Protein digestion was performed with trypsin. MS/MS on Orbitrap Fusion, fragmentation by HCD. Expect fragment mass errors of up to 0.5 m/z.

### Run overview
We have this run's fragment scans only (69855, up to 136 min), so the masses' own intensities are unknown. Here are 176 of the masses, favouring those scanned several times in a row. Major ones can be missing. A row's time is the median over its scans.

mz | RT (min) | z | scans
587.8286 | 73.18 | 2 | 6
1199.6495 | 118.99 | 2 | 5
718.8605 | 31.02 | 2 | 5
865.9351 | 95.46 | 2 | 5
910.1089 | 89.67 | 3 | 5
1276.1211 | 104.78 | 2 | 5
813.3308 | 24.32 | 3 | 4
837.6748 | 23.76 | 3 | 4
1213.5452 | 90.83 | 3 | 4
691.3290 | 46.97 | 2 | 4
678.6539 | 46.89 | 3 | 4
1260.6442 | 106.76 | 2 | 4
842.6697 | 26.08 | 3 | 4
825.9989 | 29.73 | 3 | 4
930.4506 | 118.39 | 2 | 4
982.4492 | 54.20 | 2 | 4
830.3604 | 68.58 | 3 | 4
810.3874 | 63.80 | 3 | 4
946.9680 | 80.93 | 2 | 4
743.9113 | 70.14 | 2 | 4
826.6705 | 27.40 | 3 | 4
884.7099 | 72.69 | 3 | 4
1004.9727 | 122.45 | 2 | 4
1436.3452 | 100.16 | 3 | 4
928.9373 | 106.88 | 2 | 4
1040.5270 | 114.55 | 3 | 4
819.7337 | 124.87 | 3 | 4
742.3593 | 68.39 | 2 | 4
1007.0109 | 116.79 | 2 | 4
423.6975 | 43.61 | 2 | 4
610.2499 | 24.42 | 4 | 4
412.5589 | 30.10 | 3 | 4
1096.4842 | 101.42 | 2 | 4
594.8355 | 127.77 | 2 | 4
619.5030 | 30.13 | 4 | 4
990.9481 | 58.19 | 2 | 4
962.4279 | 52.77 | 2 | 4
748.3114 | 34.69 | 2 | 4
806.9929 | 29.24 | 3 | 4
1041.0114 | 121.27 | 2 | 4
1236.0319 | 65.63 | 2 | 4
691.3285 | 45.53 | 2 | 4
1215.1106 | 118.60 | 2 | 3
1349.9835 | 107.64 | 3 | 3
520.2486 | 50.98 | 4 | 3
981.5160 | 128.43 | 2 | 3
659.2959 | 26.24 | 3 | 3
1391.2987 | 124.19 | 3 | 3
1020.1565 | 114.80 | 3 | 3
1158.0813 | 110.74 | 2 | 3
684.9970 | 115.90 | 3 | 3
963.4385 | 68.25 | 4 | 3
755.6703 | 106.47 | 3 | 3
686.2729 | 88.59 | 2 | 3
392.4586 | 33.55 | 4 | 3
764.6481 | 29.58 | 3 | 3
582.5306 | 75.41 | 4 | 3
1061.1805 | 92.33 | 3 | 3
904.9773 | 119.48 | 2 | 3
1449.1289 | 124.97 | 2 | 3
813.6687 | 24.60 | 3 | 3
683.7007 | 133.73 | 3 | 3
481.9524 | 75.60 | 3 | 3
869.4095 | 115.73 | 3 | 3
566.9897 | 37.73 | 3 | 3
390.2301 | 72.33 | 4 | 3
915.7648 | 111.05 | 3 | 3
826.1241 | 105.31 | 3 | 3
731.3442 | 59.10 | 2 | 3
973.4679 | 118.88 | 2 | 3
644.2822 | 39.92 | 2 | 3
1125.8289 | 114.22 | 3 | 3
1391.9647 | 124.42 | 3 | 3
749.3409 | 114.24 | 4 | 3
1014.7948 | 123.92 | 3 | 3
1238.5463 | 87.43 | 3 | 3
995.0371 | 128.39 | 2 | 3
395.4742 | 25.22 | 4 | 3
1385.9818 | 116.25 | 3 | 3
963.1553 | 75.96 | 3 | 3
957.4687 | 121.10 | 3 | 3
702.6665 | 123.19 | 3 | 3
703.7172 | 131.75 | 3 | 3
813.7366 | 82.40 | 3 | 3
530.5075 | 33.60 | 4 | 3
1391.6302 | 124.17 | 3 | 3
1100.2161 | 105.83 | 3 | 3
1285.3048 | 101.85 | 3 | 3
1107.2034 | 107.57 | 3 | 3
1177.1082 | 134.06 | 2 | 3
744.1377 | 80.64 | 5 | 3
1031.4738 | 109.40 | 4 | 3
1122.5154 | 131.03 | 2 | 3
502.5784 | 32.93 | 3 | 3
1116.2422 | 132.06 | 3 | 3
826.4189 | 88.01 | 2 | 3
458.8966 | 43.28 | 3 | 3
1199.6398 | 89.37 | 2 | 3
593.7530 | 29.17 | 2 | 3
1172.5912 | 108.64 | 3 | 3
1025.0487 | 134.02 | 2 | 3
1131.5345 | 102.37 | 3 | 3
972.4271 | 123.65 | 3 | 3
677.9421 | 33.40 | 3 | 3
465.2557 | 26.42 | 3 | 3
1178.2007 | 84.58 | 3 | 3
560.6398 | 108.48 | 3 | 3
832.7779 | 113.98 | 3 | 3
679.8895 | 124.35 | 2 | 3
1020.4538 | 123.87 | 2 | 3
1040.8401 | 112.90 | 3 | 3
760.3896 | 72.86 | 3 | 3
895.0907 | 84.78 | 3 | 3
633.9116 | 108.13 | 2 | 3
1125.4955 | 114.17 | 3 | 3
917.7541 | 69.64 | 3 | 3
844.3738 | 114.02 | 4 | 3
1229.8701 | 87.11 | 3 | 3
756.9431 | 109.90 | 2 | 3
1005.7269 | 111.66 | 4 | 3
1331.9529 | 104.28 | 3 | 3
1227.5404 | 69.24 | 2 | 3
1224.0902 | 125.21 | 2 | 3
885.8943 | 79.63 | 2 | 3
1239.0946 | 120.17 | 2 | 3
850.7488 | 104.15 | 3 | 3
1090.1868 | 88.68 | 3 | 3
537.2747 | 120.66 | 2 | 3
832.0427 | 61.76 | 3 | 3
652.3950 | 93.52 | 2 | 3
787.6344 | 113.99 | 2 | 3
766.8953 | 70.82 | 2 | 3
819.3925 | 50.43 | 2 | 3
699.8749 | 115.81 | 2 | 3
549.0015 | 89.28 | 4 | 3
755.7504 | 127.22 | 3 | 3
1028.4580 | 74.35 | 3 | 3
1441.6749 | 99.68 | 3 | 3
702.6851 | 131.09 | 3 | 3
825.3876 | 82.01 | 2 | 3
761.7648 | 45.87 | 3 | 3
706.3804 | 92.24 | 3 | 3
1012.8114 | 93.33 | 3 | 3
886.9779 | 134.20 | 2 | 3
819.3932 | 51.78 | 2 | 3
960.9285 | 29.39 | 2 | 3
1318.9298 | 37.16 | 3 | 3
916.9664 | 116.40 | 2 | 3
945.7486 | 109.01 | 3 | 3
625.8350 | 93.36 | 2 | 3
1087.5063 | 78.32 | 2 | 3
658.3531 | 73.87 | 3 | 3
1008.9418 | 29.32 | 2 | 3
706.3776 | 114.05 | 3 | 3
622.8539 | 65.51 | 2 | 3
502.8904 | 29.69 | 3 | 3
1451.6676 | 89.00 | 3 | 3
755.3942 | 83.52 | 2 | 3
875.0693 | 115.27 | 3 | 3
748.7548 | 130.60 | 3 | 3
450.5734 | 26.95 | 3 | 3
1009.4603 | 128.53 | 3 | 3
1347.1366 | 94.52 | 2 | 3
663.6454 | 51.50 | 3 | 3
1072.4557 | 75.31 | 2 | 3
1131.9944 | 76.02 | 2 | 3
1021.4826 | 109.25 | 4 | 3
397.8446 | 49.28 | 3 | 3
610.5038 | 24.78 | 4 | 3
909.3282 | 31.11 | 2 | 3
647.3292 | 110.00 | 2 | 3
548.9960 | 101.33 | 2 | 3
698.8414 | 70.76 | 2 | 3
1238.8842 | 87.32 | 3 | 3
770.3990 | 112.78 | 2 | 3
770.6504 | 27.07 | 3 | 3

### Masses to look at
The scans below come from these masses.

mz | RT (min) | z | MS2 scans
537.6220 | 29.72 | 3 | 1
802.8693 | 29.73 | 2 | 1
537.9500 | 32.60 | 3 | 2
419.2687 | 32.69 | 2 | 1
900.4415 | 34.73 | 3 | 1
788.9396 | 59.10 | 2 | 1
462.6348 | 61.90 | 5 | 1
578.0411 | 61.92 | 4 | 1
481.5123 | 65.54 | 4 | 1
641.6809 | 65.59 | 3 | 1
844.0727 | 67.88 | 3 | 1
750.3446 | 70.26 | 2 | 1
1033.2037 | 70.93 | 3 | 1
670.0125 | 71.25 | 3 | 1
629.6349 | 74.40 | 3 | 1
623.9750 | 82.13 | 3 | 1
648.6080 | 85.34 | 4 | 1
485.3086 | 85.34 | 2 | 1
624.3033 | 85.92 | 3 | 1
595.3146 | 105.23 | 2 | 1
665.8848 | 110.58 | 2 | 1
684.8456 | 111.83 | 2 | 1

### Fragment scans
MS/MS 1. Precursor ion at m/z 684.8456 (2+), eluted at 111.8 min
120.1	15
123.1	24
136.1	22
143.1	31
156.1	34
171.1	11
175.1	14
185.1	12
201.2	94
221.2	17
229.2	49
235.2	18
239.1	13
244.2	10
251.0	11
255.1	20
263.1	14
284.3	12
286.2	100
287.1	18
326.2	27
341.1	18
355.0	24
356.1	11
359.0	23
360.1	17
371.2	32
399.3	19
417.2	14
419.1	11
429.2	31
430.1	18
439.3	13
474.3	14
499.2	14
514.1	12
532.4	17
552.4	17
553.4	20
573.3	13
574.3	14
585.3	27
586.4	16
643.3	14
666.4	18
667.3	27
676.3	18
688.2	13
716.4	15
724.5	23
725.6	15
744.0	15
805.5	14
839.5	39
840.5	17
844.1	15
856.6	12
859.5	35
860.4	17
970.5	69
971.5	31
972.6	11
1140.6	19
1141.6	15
Peak assignments:
156.1  y(1)
201.2  a(2)
229.2  b(2)
255.1  y(2)
286.2  b(3)
326.2  y(3)
371.2  a(4)
399.3  b(4)
439.3  y(4)
552.4  y(5)
667.3  y(6)
724.5  y(7)
839.5  y(8)
840.5  y(8) M+1
970.5  y(9)
971.5  y(9) M+1
1140.6  y(11)
1141.6  y(11) M+1
Possible identities:
#1 DIGIMDGDLLAVH, 0.99

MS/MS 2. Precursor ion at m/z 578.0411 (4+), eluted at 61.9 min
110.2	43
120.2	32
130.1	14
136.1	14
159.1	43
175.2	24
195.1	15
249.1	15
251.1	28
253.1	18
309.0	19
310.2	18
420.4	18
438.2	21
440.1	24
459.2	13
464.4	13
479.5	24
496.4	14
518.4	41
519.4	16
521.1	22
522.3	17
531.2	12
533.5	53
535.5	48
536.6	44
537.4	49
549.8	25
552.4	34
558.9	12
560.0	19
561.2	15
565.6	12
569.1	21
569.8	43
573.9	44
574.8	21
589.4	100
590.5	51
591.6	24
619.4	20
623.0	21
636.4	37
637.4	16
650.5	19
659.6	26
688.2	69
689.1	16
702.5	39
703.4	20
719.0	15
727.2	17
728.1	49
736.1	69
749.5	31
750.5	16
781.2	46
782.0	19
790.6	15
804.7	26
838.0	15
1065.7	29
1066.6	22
Peak assignments:
110.2  imm. H
159.1  imm. W
175.2  y(1)
420.4  y(7)++ or b(4)-H2O
438.2  b(4)
518.4  y(4)
519.4  y(4) M+1
533.5  y(9)++
537.4  b(5)
558.9  y(14)+++
565.6  b(10)++
573.9  precursor-H2O++++
589.4  y(5)
590.5  y(5) M+1
623.0  b(11)++
636.4  b(6)
637.4  b(6) M+1
650.5  y(11)-H2O++
659.6  y(11)++
688.2  y(12)++
702.5  y(6)
703.4  y(6) M+1
736.1  b(13)++
749.5  b(7)
750.5  b(7) M+1
781.2  y(13)++
804.7  b(14)++
1065.7  y(9)
1066.6  y(9) M+1
Possible identities:
#1 NGHEVVLWGHDPEHIATLER, 0.99

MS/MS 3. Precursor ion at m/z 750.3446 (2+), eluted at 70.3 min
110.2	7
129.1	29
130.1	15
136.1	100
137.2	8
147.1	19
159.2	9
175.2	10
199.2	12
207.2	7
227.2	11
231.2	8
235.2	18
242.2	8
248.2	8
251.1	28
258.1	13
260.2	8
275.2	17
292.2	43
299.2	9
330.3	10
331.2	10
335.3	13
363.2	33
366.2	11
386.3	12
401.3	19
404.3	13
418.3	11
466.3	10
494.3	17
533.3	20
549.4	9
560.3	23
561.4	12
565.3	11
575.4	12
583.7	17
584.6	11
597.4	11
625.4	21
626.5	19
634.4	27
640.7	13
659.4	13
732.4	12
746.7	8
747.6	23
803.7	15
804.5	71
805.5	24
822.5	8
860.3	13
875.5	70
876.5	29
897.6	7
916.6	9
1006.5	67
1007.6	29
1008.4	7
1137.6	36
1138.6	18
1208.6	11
Peak assignments:
129.1  b(2)
136.1  imm. Y
147.1  y(1)
275.2  y(2)
292.2  b(3)
335.3  a(4)
363.2  b(4)
386.3  y(3)-H2O
404.3  y(3)
466.3  a(5)
494.3  b(5)
533.3  y(4)
597.4  a(6)
625.4  b(6)
634.4  y(5)
747.6  y(6)
804.5  y(7)
805.5  y(7) M+1
875.5  y(8)
876.5  y(8) M+1
1006.5  y(9)
1007.6  y(9) M+1
1137.6  y(10)
1138.6  y(10) M+1
1208.6  y(11)
Possible identities:
#1 GAYAMMAGLTEEQK, 0.99

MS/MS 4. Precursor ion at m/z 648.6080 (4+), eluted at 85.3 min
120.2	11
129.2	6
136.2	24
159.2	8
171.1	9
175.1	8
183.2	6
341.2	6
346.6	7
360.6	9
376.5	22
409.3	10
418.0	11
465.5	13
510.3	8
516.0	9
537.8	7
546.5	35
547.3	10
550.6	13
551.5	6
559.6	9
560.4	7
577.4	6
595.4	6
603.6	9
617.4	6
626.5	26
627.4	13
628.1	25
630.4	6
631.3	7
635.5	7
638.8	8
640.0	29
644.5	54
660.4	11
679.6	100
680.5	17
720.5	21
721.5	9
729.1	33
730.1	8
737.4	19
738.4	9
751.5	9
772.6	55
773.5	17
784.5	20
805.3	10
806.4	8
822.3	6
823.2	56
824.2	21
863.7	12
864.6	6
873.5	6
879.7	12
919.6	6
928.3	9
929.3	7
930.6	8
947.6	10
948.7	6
Peak assignments:
136.2  imm. Y
175.1  y(1)
376.5  y(6)++
418.0  b(7)++
510.3  b(4)-NH3
546.5  y(9)++
628.1  y(10)++
644.5  precursor-H2O++++
660.4  b(12)-H2O++
679.6  y(11)++
729.1  y(12)++
737.4  b(6)
738.4  b(6) M+1
751.5  y(6)
772.6  y(13)++
784.5  y(20)+++
823.2  y(14)++
863.7  b(15)++
879.7  y(15)++
928.3  y(16)++
930.6  b(8)-NH3
947.6  b(8)
948.7  b(8) M+1
Possible identities:
#1 QLERPLPLTSVCYPQDLPRPLR, 0.90

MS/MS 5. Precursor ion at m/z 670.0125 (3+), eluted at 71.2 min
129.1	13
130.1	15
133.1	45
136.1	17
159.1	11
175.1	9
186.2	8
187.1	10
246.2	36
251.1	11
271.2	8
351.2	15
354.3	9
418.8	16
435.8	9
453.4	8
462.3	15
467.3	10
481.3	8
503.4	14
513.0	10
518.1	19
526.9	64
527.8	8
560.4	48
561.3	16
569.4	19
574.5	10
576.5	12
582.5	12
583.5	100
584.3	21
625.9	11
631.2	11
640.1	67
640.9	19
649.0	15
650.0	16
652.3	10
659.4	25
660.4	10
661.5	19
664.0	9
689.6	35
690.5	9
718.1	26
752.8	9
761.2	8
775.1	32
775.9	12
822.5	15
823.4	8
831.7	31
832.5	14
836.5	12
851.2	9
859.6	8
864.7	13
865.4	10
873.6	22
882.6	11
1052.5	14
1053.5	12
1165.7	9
Peak assignments:
129.1  a(1)
133.1  y(1)
246.2  y(2)
354.3  b(6)++
418.8  b(7)++
462.3  b(8)++
526.9  b(9)++
574.5  b(10)-H2O++ or y(5)
583.5  b(10)++
631.2  y(6)
640.1  b(11)++
689.6  b(12)++
718.1  b(13)++
775.1  b(14)++
822.5  b(15)-H2O++
831.7  b(15)++
836.5  b(7)
1052.5  b(9)
1053.5  b(9) M+1
1165.7  b(10)
Possible identities:
#1 RHNNQGESELIVGNLTLN, 0.99

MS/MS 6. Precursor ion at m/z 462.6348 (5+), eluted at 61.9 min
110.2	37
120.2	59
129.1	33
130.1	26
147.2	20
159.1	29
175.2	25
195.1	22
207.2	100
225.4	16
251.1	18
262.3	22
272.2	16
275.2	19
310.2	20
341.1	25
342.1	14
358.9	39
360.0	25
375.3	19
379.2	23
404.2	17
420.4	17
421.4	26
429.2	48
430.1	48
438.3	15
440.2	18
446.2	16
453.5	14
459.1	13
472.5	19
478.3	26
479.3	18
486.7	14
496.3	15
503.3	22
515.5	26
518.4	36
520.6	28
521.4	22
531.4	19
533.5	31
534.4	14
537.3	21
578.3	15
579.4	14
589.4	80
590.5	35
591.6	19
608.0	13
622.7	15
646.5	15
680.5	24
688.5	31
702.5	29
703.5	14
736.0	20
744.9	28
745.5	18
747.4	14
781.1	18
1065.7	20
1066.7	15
The same neutral mass as scan 2, at another charge and at about the same time. Shared peaks include that scan's b(13)++, y(1), y(4), y(5), y(6), y(9), y(9)++ and y(13)++.
Peak assignments:
110.2  imm. H
159.1  imm. W
175.2  y(1)
375.3  b(7)++
438.3  b(4)
440.2  y(11)+++
518.4  y(4)
533.5  y(9)++
537.3  b(5)
589.4  y(5)
590.5  y(5) M+1
702.5  y(6)
703.5  y(6) M+1
736.0  b(13)++
781.1  y(13)++
1065.7  y(9)
1066.7  y(9) M+1
Possible identities:
#1 NGHEVVLWGHDPEHIATLER, 0.99

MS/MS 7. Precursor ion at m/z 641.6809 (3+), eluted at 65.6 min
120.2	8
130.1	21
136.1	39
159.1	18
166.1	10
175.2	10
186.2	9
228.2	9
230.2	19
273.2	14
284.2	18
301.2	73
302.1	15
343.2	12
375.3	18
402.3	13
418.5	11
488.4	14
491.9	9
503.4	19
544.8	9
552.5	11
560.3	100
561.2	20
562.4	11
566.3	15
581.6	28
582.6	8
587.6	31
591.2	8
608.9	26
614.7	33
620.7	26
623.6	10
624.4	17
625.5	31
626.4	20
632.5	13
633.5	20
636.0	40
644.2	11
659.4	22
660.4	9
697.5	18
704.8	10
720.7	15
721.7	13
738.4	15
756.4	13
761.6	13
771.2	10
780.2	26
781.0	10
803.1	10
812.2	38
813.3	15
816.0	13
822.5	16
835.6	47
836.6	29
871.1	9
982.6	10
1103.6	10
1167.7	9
Peak assignments:
136.1  imm. Y
175.2  y(1)
273.2  a(2)
301.2  b(2)
375.3  y(3)
402.3  b(3)
418.5  y(7)++
488.4  y(4)
491.9  y(8)++
544.8  b(9)++
587.6  y(15)+++
625.5  y(5)
636.0  precursor-H2O+++
697.5  y(12)++
738.4  y(6) or b(6)-H2O
756.4  b(6)
761.6  y(13)++
812.2  y(14)++
835.6  y(7)
836.6  y(7) M+1
982.6  y(8)
1167.7  y(10)
Possible identities:
#1 YHTQLLGQM[Oxidation]PLHISLR, 0.99

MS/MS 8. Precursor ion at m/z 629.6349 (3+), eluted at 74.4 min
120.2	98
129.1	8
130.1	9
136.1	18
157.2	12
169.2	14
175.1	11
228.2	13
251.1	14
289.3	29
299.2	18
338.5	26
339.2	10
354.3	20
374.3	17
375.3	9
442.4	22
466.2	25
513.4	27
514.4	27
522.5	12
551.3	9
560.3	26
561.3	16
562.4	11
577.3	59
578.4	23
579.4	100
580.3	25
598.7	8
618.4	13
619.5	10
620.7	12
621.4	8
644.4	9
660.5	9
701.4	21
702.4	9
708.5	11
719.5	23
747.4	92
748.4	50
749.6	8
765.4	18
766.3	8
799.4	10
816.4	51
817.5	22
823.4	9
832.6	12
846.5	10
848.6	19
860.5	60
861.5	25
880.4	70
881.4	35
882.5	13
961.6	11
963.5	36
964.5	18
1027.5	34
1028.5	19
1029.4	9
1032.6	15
Peak assignments:
120.2  imm. F
157.2  y(1)-H2O
175.1  y(1)
289.3  y(5)++
374.3  b(7)++
466.2  b(4)
551.3  a(5)
560.3  y(5)-NH3
577.3  y(5)
578.4  y(5) M+1
579.4  b(5)
580.3  b(5) M+1
708.5  y(6)
719.5  a(7)
747.4  b(7)
748.4  b(7) M+1
765.4  y(7)
766.3  y(7) M+1
860.5  b(8)
861.5  b(8) M+1
880.4  y(8)
881.4  y(8) M+1
1027.5  y(9)
1028.5  y(9) M+1
Possible identities:
#1 HAEQLPALFN[Deamidated]GMPM[Oxidation]GTR, 0.90

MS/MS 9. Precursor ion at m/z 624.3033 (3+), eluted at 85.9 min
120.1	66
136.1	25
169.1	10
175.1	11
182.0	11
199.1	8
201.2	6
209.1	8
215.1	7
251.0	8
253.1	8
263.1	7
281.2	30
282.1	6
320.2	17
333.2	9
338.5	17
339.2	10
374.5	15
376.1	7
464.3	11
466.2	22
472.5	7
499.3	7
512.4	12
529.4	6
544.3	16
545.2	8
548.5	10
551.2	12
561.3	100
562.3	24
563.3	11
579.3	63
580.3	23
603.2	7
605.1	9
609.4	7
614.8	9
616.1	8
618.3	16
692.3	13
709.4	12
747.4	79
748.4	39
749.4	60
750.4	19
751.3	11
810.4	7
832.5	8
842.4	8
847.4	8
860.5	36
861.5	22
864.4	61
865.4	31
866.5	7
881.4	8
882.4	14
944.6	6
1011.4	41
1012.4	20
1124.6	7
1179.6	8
Against scan 8, this peptide measures about 15.99 Da lighter. The peaks in common include that scan's b(4), b(5), b(7), b(7)++, b(8) and y(1). Shifted by that mass, divided by the ion's charge: scan 8's y(5) to 561.3, y(5)++ to 281.2, y(6) to 692.3, y(7) to 749.4, y(8) to 864.4.
Peak assignments:
120.1  imm. F
175.1  y(1)
209.1  b(2)
281.2  y(5)++
320.2  b(3)-H2O
333.2  y(3)
374.5  b(7)++
464.3  y(4)
466.2  b(4)
544.3  y(5)-NH3
561.3  y(5)
579.3  b(5)
580.3  b(5) M+1
618.3  precursor-H2O+++
692.3  y(6)
747.4  b(7)
748.4  b(7) M+1
749.4  y(7)
750.4  y(7) M+1
847.4  y(8)-NH3
860.5  b(8)
861.5  b(8) M+1
864.4  y(8)
865.4  y(8) M+1
1011.4  y(9)
1012.4  y(9) M+1
1124.6  y(10)
1179.6  b(11)
Possible identities:
#1 HAEQLPALFN[Deamidated]GMPMGTR, 0.90

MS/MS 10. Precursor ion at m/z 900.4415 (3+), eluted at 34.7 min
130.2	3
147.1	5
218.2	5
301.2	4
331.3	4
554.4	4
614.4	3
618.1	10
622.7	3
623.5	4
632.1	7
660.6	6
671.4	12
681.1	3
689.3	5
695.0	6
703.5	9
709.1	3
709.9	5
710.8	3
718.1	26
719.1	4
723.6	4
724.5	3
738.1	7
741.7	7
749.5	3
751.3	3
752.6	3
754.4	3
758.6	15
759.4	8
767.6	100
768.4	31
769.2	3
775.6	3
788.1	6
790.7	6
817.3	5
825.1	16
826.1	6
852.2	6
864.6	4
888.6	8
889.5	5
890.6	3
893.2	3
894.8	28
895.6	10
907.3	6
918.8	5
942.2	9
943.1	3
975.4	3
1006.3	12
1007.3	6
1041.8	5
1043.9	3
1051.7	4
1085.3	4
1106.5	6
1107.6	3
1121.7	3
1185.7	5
Peak assignments:
147.1  y(1)
218.2  y(2)
331.3  y(3)
614.4  b(5)
618.1  y(6)
671.4  y(7)-H2O or b(18)+++
689.3  y(7)
718.1  b(13)++
751.3  b(6)
758.6  b(14)-H2O++
767.6  b(14)++
788.1  y(15)++
817.3  y(8)
825.1  b(15)++
864.6  b(7)
888.6  y(9)
889.5  y(9) M+1
894.8  precursor-H2O+++
942.2  b(17)++
1006.3  b(18)++
1051.7  y(10)
Possible identities:
#1 RKAEEHISSSHGDVDYAQASAELAK, 0.99

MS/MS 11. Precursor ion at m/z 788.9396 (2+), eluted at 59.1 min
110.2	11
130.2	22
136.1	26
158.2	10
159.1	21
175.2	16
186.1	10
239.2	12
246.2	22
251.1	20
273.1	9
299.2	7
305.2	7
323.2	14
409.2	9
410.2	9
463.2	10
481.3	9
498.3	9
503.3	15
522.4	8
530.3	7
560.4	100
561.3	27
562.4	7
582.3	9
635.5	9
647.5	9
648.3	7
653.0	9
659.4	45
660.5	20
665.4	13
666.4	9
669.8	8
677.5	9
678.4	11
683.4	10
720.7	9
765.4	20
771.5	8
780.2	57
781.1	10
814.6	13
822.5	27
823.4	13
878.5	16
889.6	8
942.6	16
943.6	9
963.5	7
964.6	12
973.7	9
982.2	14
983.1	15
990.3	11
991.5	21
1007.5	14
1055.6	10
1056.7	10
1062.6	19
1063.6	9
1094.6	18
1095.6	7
Peak assignments:
158.2  y(1)-NH3
175.2  y(1)
239.2  b(2)
246.2  y(2)
409.2  b(4)
522.4  b(5)
530.3  y(5)
635.5  b(6)
659.4  y(6)-H2O
660.5  y(6)-H2O M+1
669.8  y(12)++
677.5  y(6)
720.7  y(13)++
780.2  precursor-H2O++
814.6  y(7)
942.6  y(8)
943.6  y(8) M+1
1055.6  y(9)
Possible identities:
#1 HTGLLLQHFGINAR, 0.99

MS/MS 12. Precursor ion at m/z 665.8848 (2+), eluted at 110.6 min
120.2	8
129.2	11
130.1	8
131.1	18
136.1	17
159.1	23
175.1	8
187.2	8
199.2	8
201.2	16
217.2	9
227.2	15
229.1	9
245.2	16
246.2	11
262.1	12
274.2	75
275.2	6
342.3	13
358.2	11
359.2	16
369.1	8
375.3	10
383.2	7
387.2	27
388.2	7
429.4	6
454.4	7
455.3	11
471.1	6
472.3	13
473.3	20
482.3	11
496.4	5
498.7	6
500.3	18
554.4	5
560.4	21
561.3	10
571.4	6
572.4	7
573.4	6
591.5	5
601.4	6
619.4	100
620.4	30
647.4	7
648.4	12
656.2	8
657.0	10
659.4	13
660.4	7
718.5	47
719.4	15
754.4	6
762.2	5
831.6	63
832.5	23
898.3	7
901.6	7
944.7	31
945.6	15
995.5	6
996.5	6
Peak assignments:
120.2  imm. F
129.2  y(1)-H2O
131.1  a(2)
159.1  b(2)
245.2  y(2)-NH3
262.1  y(2)
274.2  b(3)
358.2  y(3)-NH3
359.2  a(4)
369.1  b(4)-H2O
375.3  y(3)
387.2  b(4)
388.2  b(4) M+1
472.3  a(5)
482.3  b(5)-H2O
500.3  b(5)
601.4  y(5)-H2O
619.4  y(5)
620.4  y(5) M+1
657.0  precursor-H2O++
718.5  y(6)
719.4  y(6) M+1
831.6  y(7)
832.5  y(7) M+1
944.7  y(8)
945.6  y(8) M+1
Possible identities:
#1 SADLLIVPFIDK, 0.99

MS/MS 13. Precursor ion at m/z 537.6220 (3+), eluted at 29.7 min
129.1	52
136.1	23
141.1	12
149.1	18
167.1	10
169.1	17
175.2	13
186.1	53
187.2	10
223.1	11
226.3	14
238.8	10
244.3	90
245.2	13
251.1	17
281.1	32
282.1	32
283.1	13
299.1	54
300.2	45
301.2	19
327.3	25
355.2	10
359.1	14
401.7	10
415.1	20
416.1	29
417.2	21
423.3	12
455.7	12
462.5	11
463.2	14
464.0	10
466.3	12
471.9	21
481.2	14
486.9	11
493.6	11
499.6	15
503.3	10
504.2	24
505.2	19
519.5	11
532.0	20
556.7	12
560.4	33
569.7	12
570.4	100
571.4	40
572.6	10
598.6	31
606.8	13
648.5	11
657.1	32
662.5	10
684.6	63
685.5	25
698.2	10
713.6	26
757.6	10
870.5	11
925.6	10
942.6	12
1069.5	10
Peak assignments:
129.1  y(1)-H2O
169.1  b(2)-NH3
186.1  b(2)
226.3  y(2)-H2O
244.3  y(2)
282.1  b(3)-NH3
299.1  b(3)
359.1  y(3)
471.9  b(9)++
532.0  precursor-H2O+++
556.7  y(10)++
570.4  y(5)
571.4  y(5) M+1
657.1  y(12)++
684.6  b(13)++
713.6  y(13)++
870.5  y(8)
942.6  b(9)
Possible identities:
#1 ANITVNKNSVPNDPK, 0.99

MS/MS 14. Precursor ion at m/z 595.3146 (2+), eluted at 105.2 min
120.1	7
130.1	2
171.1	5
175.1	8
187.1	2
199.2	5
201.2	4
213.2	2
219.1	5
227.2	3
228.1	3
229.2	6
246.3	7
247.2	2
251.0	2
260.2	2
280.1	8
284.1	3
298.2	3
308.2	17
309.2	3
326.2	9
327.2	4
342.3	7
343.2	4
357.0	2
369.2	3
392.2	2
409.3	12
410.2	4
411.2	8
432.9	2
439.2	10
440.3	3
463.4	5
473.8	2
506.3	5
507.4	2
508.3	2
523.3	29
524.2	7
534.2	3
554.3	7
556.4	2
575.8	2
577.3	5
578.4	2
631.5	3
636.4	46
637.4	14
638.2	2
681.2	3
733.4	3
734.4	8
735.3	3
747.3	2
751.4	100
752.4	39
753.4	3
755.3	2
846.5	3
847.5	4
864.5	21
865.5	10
Peak assignments:
175.1  y(1)
213.2  b(2)
229.2  y(2)-NH3
246.3  y(2)
298.2  a(3)
308.2  b(3)-H2O
326.2  b(3)
409.3  y(3)
410.2  y(3) M+1
411.2  a(4)
439.2  b(4)
440.3  b(4) M+1
506.3  y(4)-NH3
507.4  y(4)-NH3 M+1
523.3  y(4)
524.2  y(4) M+1
554.3  b(5)
636.4  y(5)
637.4  y(5) M+1
733.4  y(6)-H2O
734.4  y(6)-NH3
735.3  y(6)-NH3 M+1
751.4  y(6)
752.4  y(6) M+1
846.5  y(7)-H2O
847.5  y(7)-NH3
864.5  y(7)
865.5  y(7) M+1
Possible identities:
#1 [Gln->pyro-Glu]-QTLLDLNYAR, 0.99

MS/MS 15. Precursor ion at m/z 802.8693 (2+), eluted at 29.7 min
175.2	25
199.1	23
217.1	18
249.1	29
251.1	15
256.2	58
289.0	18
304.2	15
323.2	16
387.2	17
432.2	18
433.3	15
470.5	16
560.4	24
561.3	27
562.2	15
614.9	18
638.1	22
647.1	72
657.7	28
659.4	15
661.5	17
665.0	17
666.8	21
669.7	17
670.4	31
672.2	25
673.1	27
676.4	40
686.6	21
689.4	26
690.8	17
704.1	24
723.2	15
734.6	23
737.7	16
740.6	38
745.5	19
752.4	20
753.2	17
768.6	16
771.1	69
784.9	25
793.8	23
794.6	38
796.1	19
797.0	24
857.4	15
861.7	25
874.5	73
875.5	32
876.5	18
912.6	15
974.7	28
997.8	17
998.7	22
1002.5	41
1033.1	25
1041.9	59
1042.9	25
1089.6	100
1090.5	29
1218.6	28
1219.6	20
Peak assignments:
175.2  y(1)
256.2  b(3)
304.2  y(2)
387.2  b(4)
561.3  y(4)
689.4  y(5)
793.8  precursor-H2O++
857.4  y(7)-NH3
874.5  y(7)
875.5  y(7) M+1
1002.5  y(8)
1089.6  y(9)
1090.5  y(9) M+1
1218.6  y(10)
1219.6  y(10) M+1
Possible identities:
#1 AALMESQGQQQEER, 0.99

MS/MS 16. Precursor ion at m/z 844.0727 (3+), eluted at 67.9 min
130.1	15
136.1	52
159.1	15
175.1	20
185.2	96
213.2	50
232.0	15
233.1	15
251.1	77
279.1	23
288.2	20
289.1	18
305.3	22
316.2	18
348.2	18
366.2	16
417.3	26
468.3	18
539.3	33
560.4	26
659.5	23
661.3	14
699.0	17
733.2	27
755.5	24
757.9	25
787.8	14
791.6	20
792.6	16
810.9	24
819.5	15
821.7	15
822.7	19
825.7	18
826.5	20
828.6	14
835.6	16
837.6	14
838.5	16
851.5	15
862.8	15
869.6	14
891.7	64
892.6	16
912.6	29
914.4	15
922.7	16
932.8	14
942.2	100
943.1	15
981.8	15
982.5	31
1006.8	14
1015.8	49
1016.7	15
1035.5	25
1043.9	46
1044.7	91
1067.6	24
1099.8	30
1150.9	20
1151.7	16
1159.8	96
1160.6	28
Peak assignments:
130.1  y(1)-NH3
136.1  imm. Y
185.2  a(2)
213.2  b(2)
288.2  a(3) or y(3)-NH3
305.3  y(3)
316.2  b(3)
468.3  y(4)
539.3  y(5)
755.5  y(14)++
819.5  y(15)++
851.5  y(8)
862.8  y(16)++
891.7  y(17)++
942.2  y(18)++
1015.8  y(19)++
1043.9  y(20)++
1067.6  y(10)
1159.8  y(22)++
Possible identities:
#1 VICQGFTGSQGTFHSEQAIAYGTK, 0.90

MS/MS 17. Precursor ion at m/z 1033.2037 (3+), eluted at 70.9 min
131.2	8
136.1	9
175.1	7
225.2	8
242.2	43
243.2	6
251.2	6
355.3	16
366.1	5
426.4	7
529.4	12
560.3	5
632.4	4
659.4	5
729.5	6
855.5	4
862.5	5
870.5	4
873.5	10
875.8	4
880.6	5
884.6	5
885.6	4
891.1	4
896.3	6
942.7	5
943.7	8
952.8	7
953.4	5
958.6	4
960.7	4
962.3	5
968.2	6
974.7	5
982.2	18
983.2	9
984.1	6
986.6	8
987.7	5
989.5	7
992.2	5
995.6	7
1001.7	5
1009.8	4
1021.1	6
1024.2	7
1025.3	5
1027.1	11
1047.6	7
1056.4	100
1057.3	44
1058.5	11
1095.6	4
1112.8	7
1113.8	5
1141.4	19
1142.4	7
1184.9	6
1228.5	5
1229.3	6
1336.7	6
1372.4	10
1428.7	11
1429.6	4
Peak assignments:
175.1  y(1)
225.2  b(2)-NH3
242.2  b(2)
355.3  b(3)
426.4  b(4)
632.4  y(5)
659.4  y(12)++
729.5  b(7)
855.5  b(9)-H2O
873.5  b(9)
891.1  b(17)++
958.6  a(10)
986.6  b(10)
987.7  b(10) M+1
1056.4  y(19)++
1141.4  y(21)++
1336.7  y(25)++
1372.4  y(26)++
1428.7  y(27)++
Possible identities:
#1 IQIASESSGIPERPCVLTGTPESIEQ[+0.9840]AKR, 0.55
#2 IQIASESSGIPERPCVLTGTPESIEQAKR selected as M+1, 0.20
#3 something unlisted, 0.25

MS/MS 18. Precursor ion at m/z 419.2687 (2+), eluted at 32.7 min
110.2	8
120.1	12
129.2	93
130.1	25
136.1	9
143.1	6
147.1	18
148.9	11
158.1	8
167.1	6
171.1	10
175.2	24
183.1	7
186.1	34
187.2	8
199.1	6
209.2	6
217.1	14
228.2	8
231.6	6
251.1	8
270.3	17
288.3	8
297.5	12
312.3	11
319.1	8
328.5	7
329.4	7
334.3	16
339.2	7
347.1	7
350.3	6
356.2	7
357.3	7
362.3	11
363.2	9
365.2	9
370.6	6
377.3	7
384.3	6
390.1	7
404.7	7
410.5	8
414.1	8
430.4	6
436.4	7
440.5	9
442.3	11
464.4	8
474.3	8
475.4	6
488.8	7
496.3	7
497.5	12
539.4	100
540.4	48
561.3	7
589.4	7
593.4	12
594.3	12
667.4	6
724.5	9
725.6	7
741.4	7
Peak assignments:
143.1  a(2)
158.1  y(1)-NH3
171.1  b(2)
175.2  y(1)
270.3  y(5)++
334.3  y(6)++
442.3  y(4)
539.4  y(5)
540.4  y(5) M+1
667.4  y(6)
724.5  y(7)
Possible identities:
#1 LGKPLGPR, 0.99

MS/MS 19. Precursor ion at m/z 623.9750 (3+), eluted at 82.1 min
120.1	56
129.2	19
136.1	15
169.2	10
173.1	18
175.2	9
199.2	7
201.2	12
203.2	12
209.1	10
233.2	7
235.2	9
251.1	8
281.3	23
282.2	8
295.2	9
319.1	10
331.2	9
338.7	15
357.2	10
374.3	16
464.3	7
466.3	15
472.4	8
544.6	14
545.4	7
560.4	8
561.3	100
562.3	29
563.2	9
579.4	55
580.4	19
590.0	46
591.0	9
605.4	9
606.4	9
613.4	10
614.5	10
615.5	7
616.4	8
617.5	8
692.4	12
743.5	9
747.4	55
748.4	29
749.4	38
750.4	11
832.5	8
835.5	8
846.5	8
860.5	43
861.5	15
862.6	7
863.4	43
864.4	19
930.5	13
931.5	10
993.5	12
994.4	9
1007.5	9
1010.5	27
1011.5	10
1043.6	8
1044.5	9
Compared with scan 9, this peptide measures about 0.98 Da lighter. The peaks in common include that scan's b(7), b(7)++, b(8), y(1), y(4), y(5), y(6) and y(7).
Peak assignments:
120.1  imm. F
175.2  y(1)
209.1  b(2)
281.3  y(5)++ or b(5)-H2O++
338.7  b(6)++
374.3  b(7)++
464.3  y(4)
466.3  b(4)
561.3  y(5)
579.4  b(5)
580.4  b(5) M+1
590.0  b(11)++
692.4  y(6)
747.4  b(7)
748.4  b(7) M+1
749.4  y(7)
750.4  y(7) M+1
846.5  y(8)-NH3
860.5  b(8)
861.5  b(8) M+1
863.4  y(8)
864.4  y(8) M+1
993.5  y(9)-NH3
994.4  y(9)-NH3 M+1
1007.5  b(9)
1010.5  y(9)
1011.5  y(9) M+1
Possible identities:
#1 HAEQLPALFNGMPMGTR, 0.99

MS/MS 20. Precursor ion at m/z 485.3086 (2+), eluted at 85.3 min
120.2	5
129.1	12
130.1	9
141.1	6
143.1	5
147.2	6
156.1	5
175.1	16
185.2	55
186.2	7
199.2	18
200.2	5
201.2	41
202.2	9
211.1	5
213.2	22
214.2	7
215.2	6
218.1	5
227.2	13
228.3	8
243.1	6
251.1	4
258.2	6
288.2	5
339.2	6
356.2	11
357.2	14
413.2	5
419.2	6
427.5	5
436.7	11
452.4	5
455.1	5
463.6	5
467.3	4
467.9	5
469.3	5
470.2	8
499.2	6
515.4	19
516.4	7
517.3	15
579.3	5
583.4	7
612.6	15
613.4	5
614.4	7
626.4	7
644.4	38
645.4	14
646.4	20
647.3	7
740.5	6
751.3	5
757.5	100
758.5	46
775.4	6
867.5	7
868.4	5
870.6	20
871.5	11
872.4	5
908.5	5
Peak assignments:
175.1  y(1)
185.2  a(2)
213.2  b(2)
258.2  y(4)++
288.2  y(2)
515.4  y(4)
516.4  y(4) M+1
626.4  y(5)-H2O
644.4  y(5)
645.4  y(5) M+1
740.5  y(6)-NH3
757.5  y(6)
758.5  y(6) M+1
870.6  y(7)
871.5  y(7) M+1
Possible identities:
#1 VLLENLLR, 0.95

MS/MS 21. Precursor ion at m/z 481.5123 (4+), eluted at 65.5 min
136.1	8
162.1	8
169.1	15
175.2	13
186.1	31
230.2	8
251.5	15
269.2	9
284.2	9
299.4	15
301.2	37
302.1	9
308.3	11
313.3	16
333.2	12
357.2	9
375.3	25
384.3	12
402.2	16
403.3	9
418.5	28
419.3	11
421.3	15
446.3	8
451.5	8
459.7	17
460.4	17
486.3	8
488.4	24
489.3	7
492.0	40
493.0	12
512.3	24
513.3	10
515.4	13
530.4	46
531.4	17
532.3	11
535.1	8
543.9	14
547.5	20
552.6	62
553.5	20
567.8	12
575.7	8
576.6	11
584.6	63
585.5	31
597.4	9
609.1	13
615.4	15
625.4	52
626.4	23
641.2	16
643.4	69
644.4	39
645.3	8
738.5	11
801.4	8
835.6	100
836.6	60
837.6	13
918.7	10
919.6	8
Same neutral mass as scan 7, at another charge and at about the same time. Shared peaks include scan 7's b(3), y(1), y(3), y(4), y(5), y(7), y(7)++ and y(8)++.
Peak assignments:
175.2  y(1)
301.2  b(2)
313.3  y(5)++ or b(5)-H2O++
375.3  y(3)
384.3  b(3)-H2O
402.2  b(3)
418.5  y(7)++
488.4  y(4)
489.3  y(4) M+1
492.0  y(8)++
512.3  b(4)-H2O
530.4  b(4)
531.4  b(4) M+1
584.6  y(10)++
615.4  a(5)
625.4  y(5)
626.4  y(5) M+1
641.2  y(11)++ or b(11)-H2O++
643.4  b(5)
738.5  y(6) or b(6)-H2O
835.6  y(7)
836.6  y(7) M+1
Possible identities:
#1 YHTQLLGQM[Oxidation]PLHISLR, 0.99

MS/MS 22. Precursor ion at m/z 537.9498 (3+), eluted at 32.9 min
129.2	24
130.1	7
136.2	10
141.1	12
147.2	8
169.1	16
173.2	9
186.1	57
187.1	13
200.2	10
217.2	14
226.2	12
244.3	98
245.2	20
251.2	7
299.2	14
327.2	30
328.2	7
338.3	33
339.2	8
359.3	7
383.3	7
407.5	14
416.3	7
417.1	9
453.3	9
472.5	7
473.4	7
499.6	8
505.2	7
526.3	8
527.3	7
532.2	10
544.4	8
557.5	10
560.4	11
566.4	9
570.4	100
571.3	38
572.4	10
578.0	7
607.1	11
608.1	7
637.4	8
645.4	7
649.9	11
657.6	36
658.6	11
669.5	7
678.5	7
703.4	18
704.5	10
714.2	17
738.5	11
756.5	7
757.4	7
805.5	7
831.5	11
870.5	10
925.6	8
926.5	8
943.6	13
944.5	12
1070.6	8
Compared with scan 13, the neutral mass is about 0.98 Da heavier. Shared peaks include scan 13's b(2), b(3), y(2), y(3), y(5) and y(8).
Peak assignments:
129.2  y(1)-H2O
147.2  y(1)
169.1  b(2)-NH3
186.1  b(2)
226.2  y(2)-H2O
244.3  y(2)
299.2  b(3)
359.3  y(3)
383.3  b(4)-NH3
472.5  b(9)++
532.2  precursor-H2O+++
557.5  y(10)++
570.4  y(5)
571.3  y(5) M+1
607.1  y(11)++
657.6  y(12)++
669.5  y(6)
714.2  y(13)++
756.5  y(7)
870.5  y(8)
925.6  b(9)-H2O
943.6  b(9)
Possible identities:
#1 ANITVN[Deamidated]KNSVPNDPK, 0.90
#2 ANITVNKN[Deamidated]SVPNDPK, 0.05

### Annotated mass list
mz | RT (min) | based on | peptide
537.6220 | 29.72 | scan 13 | ANITVNKNSVPNDPK
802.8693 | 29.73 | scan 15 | AALMESQGQQQEER
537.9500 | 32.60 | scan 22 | ANITVN[Deamidated]KNSVPNDPK (site uncertain)
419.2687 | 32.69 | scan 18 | LGKPLGPR
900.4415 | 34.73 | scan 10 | RKAEEHISSSHGDVDYAQASAELAK
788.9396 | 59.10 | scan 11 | HTGLLLQHFGINAR
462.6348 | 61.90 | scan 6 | NGHEVVLWGHDPEHIATLER
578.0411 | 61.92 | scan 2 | NGHEVVLWGHDPEHIATLER
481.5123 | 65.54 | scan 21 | YHTQLLGQM[Oxidation]PLHISLR
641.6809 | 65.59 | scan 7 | YHTQLLGQM[Oxidation]PLHISLR
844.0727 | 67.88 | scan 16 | VICQGFTGSQGTFHSEQAIAYGTK
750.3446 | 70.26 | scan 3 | GAYAMMAGLTEEQK
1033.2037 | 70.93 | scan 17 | IQIASESSGIPERPCVLTGTPESIEQ[+0.9840]AKR (uncertain)
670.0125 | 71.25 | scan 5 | RHNNQGESELIVGNLTLN
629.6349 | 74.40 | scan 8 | HAEQLPALFN[Deamidated]GMPM[Oxidation]GTR
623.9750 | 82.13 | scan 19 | HAEQLPALFNGMPMGTR
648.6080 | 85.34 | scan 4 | QLERPLPLTSVCYPQDLPRPLR
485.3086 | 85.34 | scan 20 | VLLENLLR
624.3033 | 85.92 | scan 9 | HAEQLPALFN[Deamidated]GMPMGTR
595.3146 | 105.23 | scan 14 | [Gln->pyro-Glu]-QTLLDLNYAR
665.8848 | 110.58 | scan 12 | SADLLIVPFIDK
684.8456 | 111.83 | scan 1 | DIGIMDGDLLAVH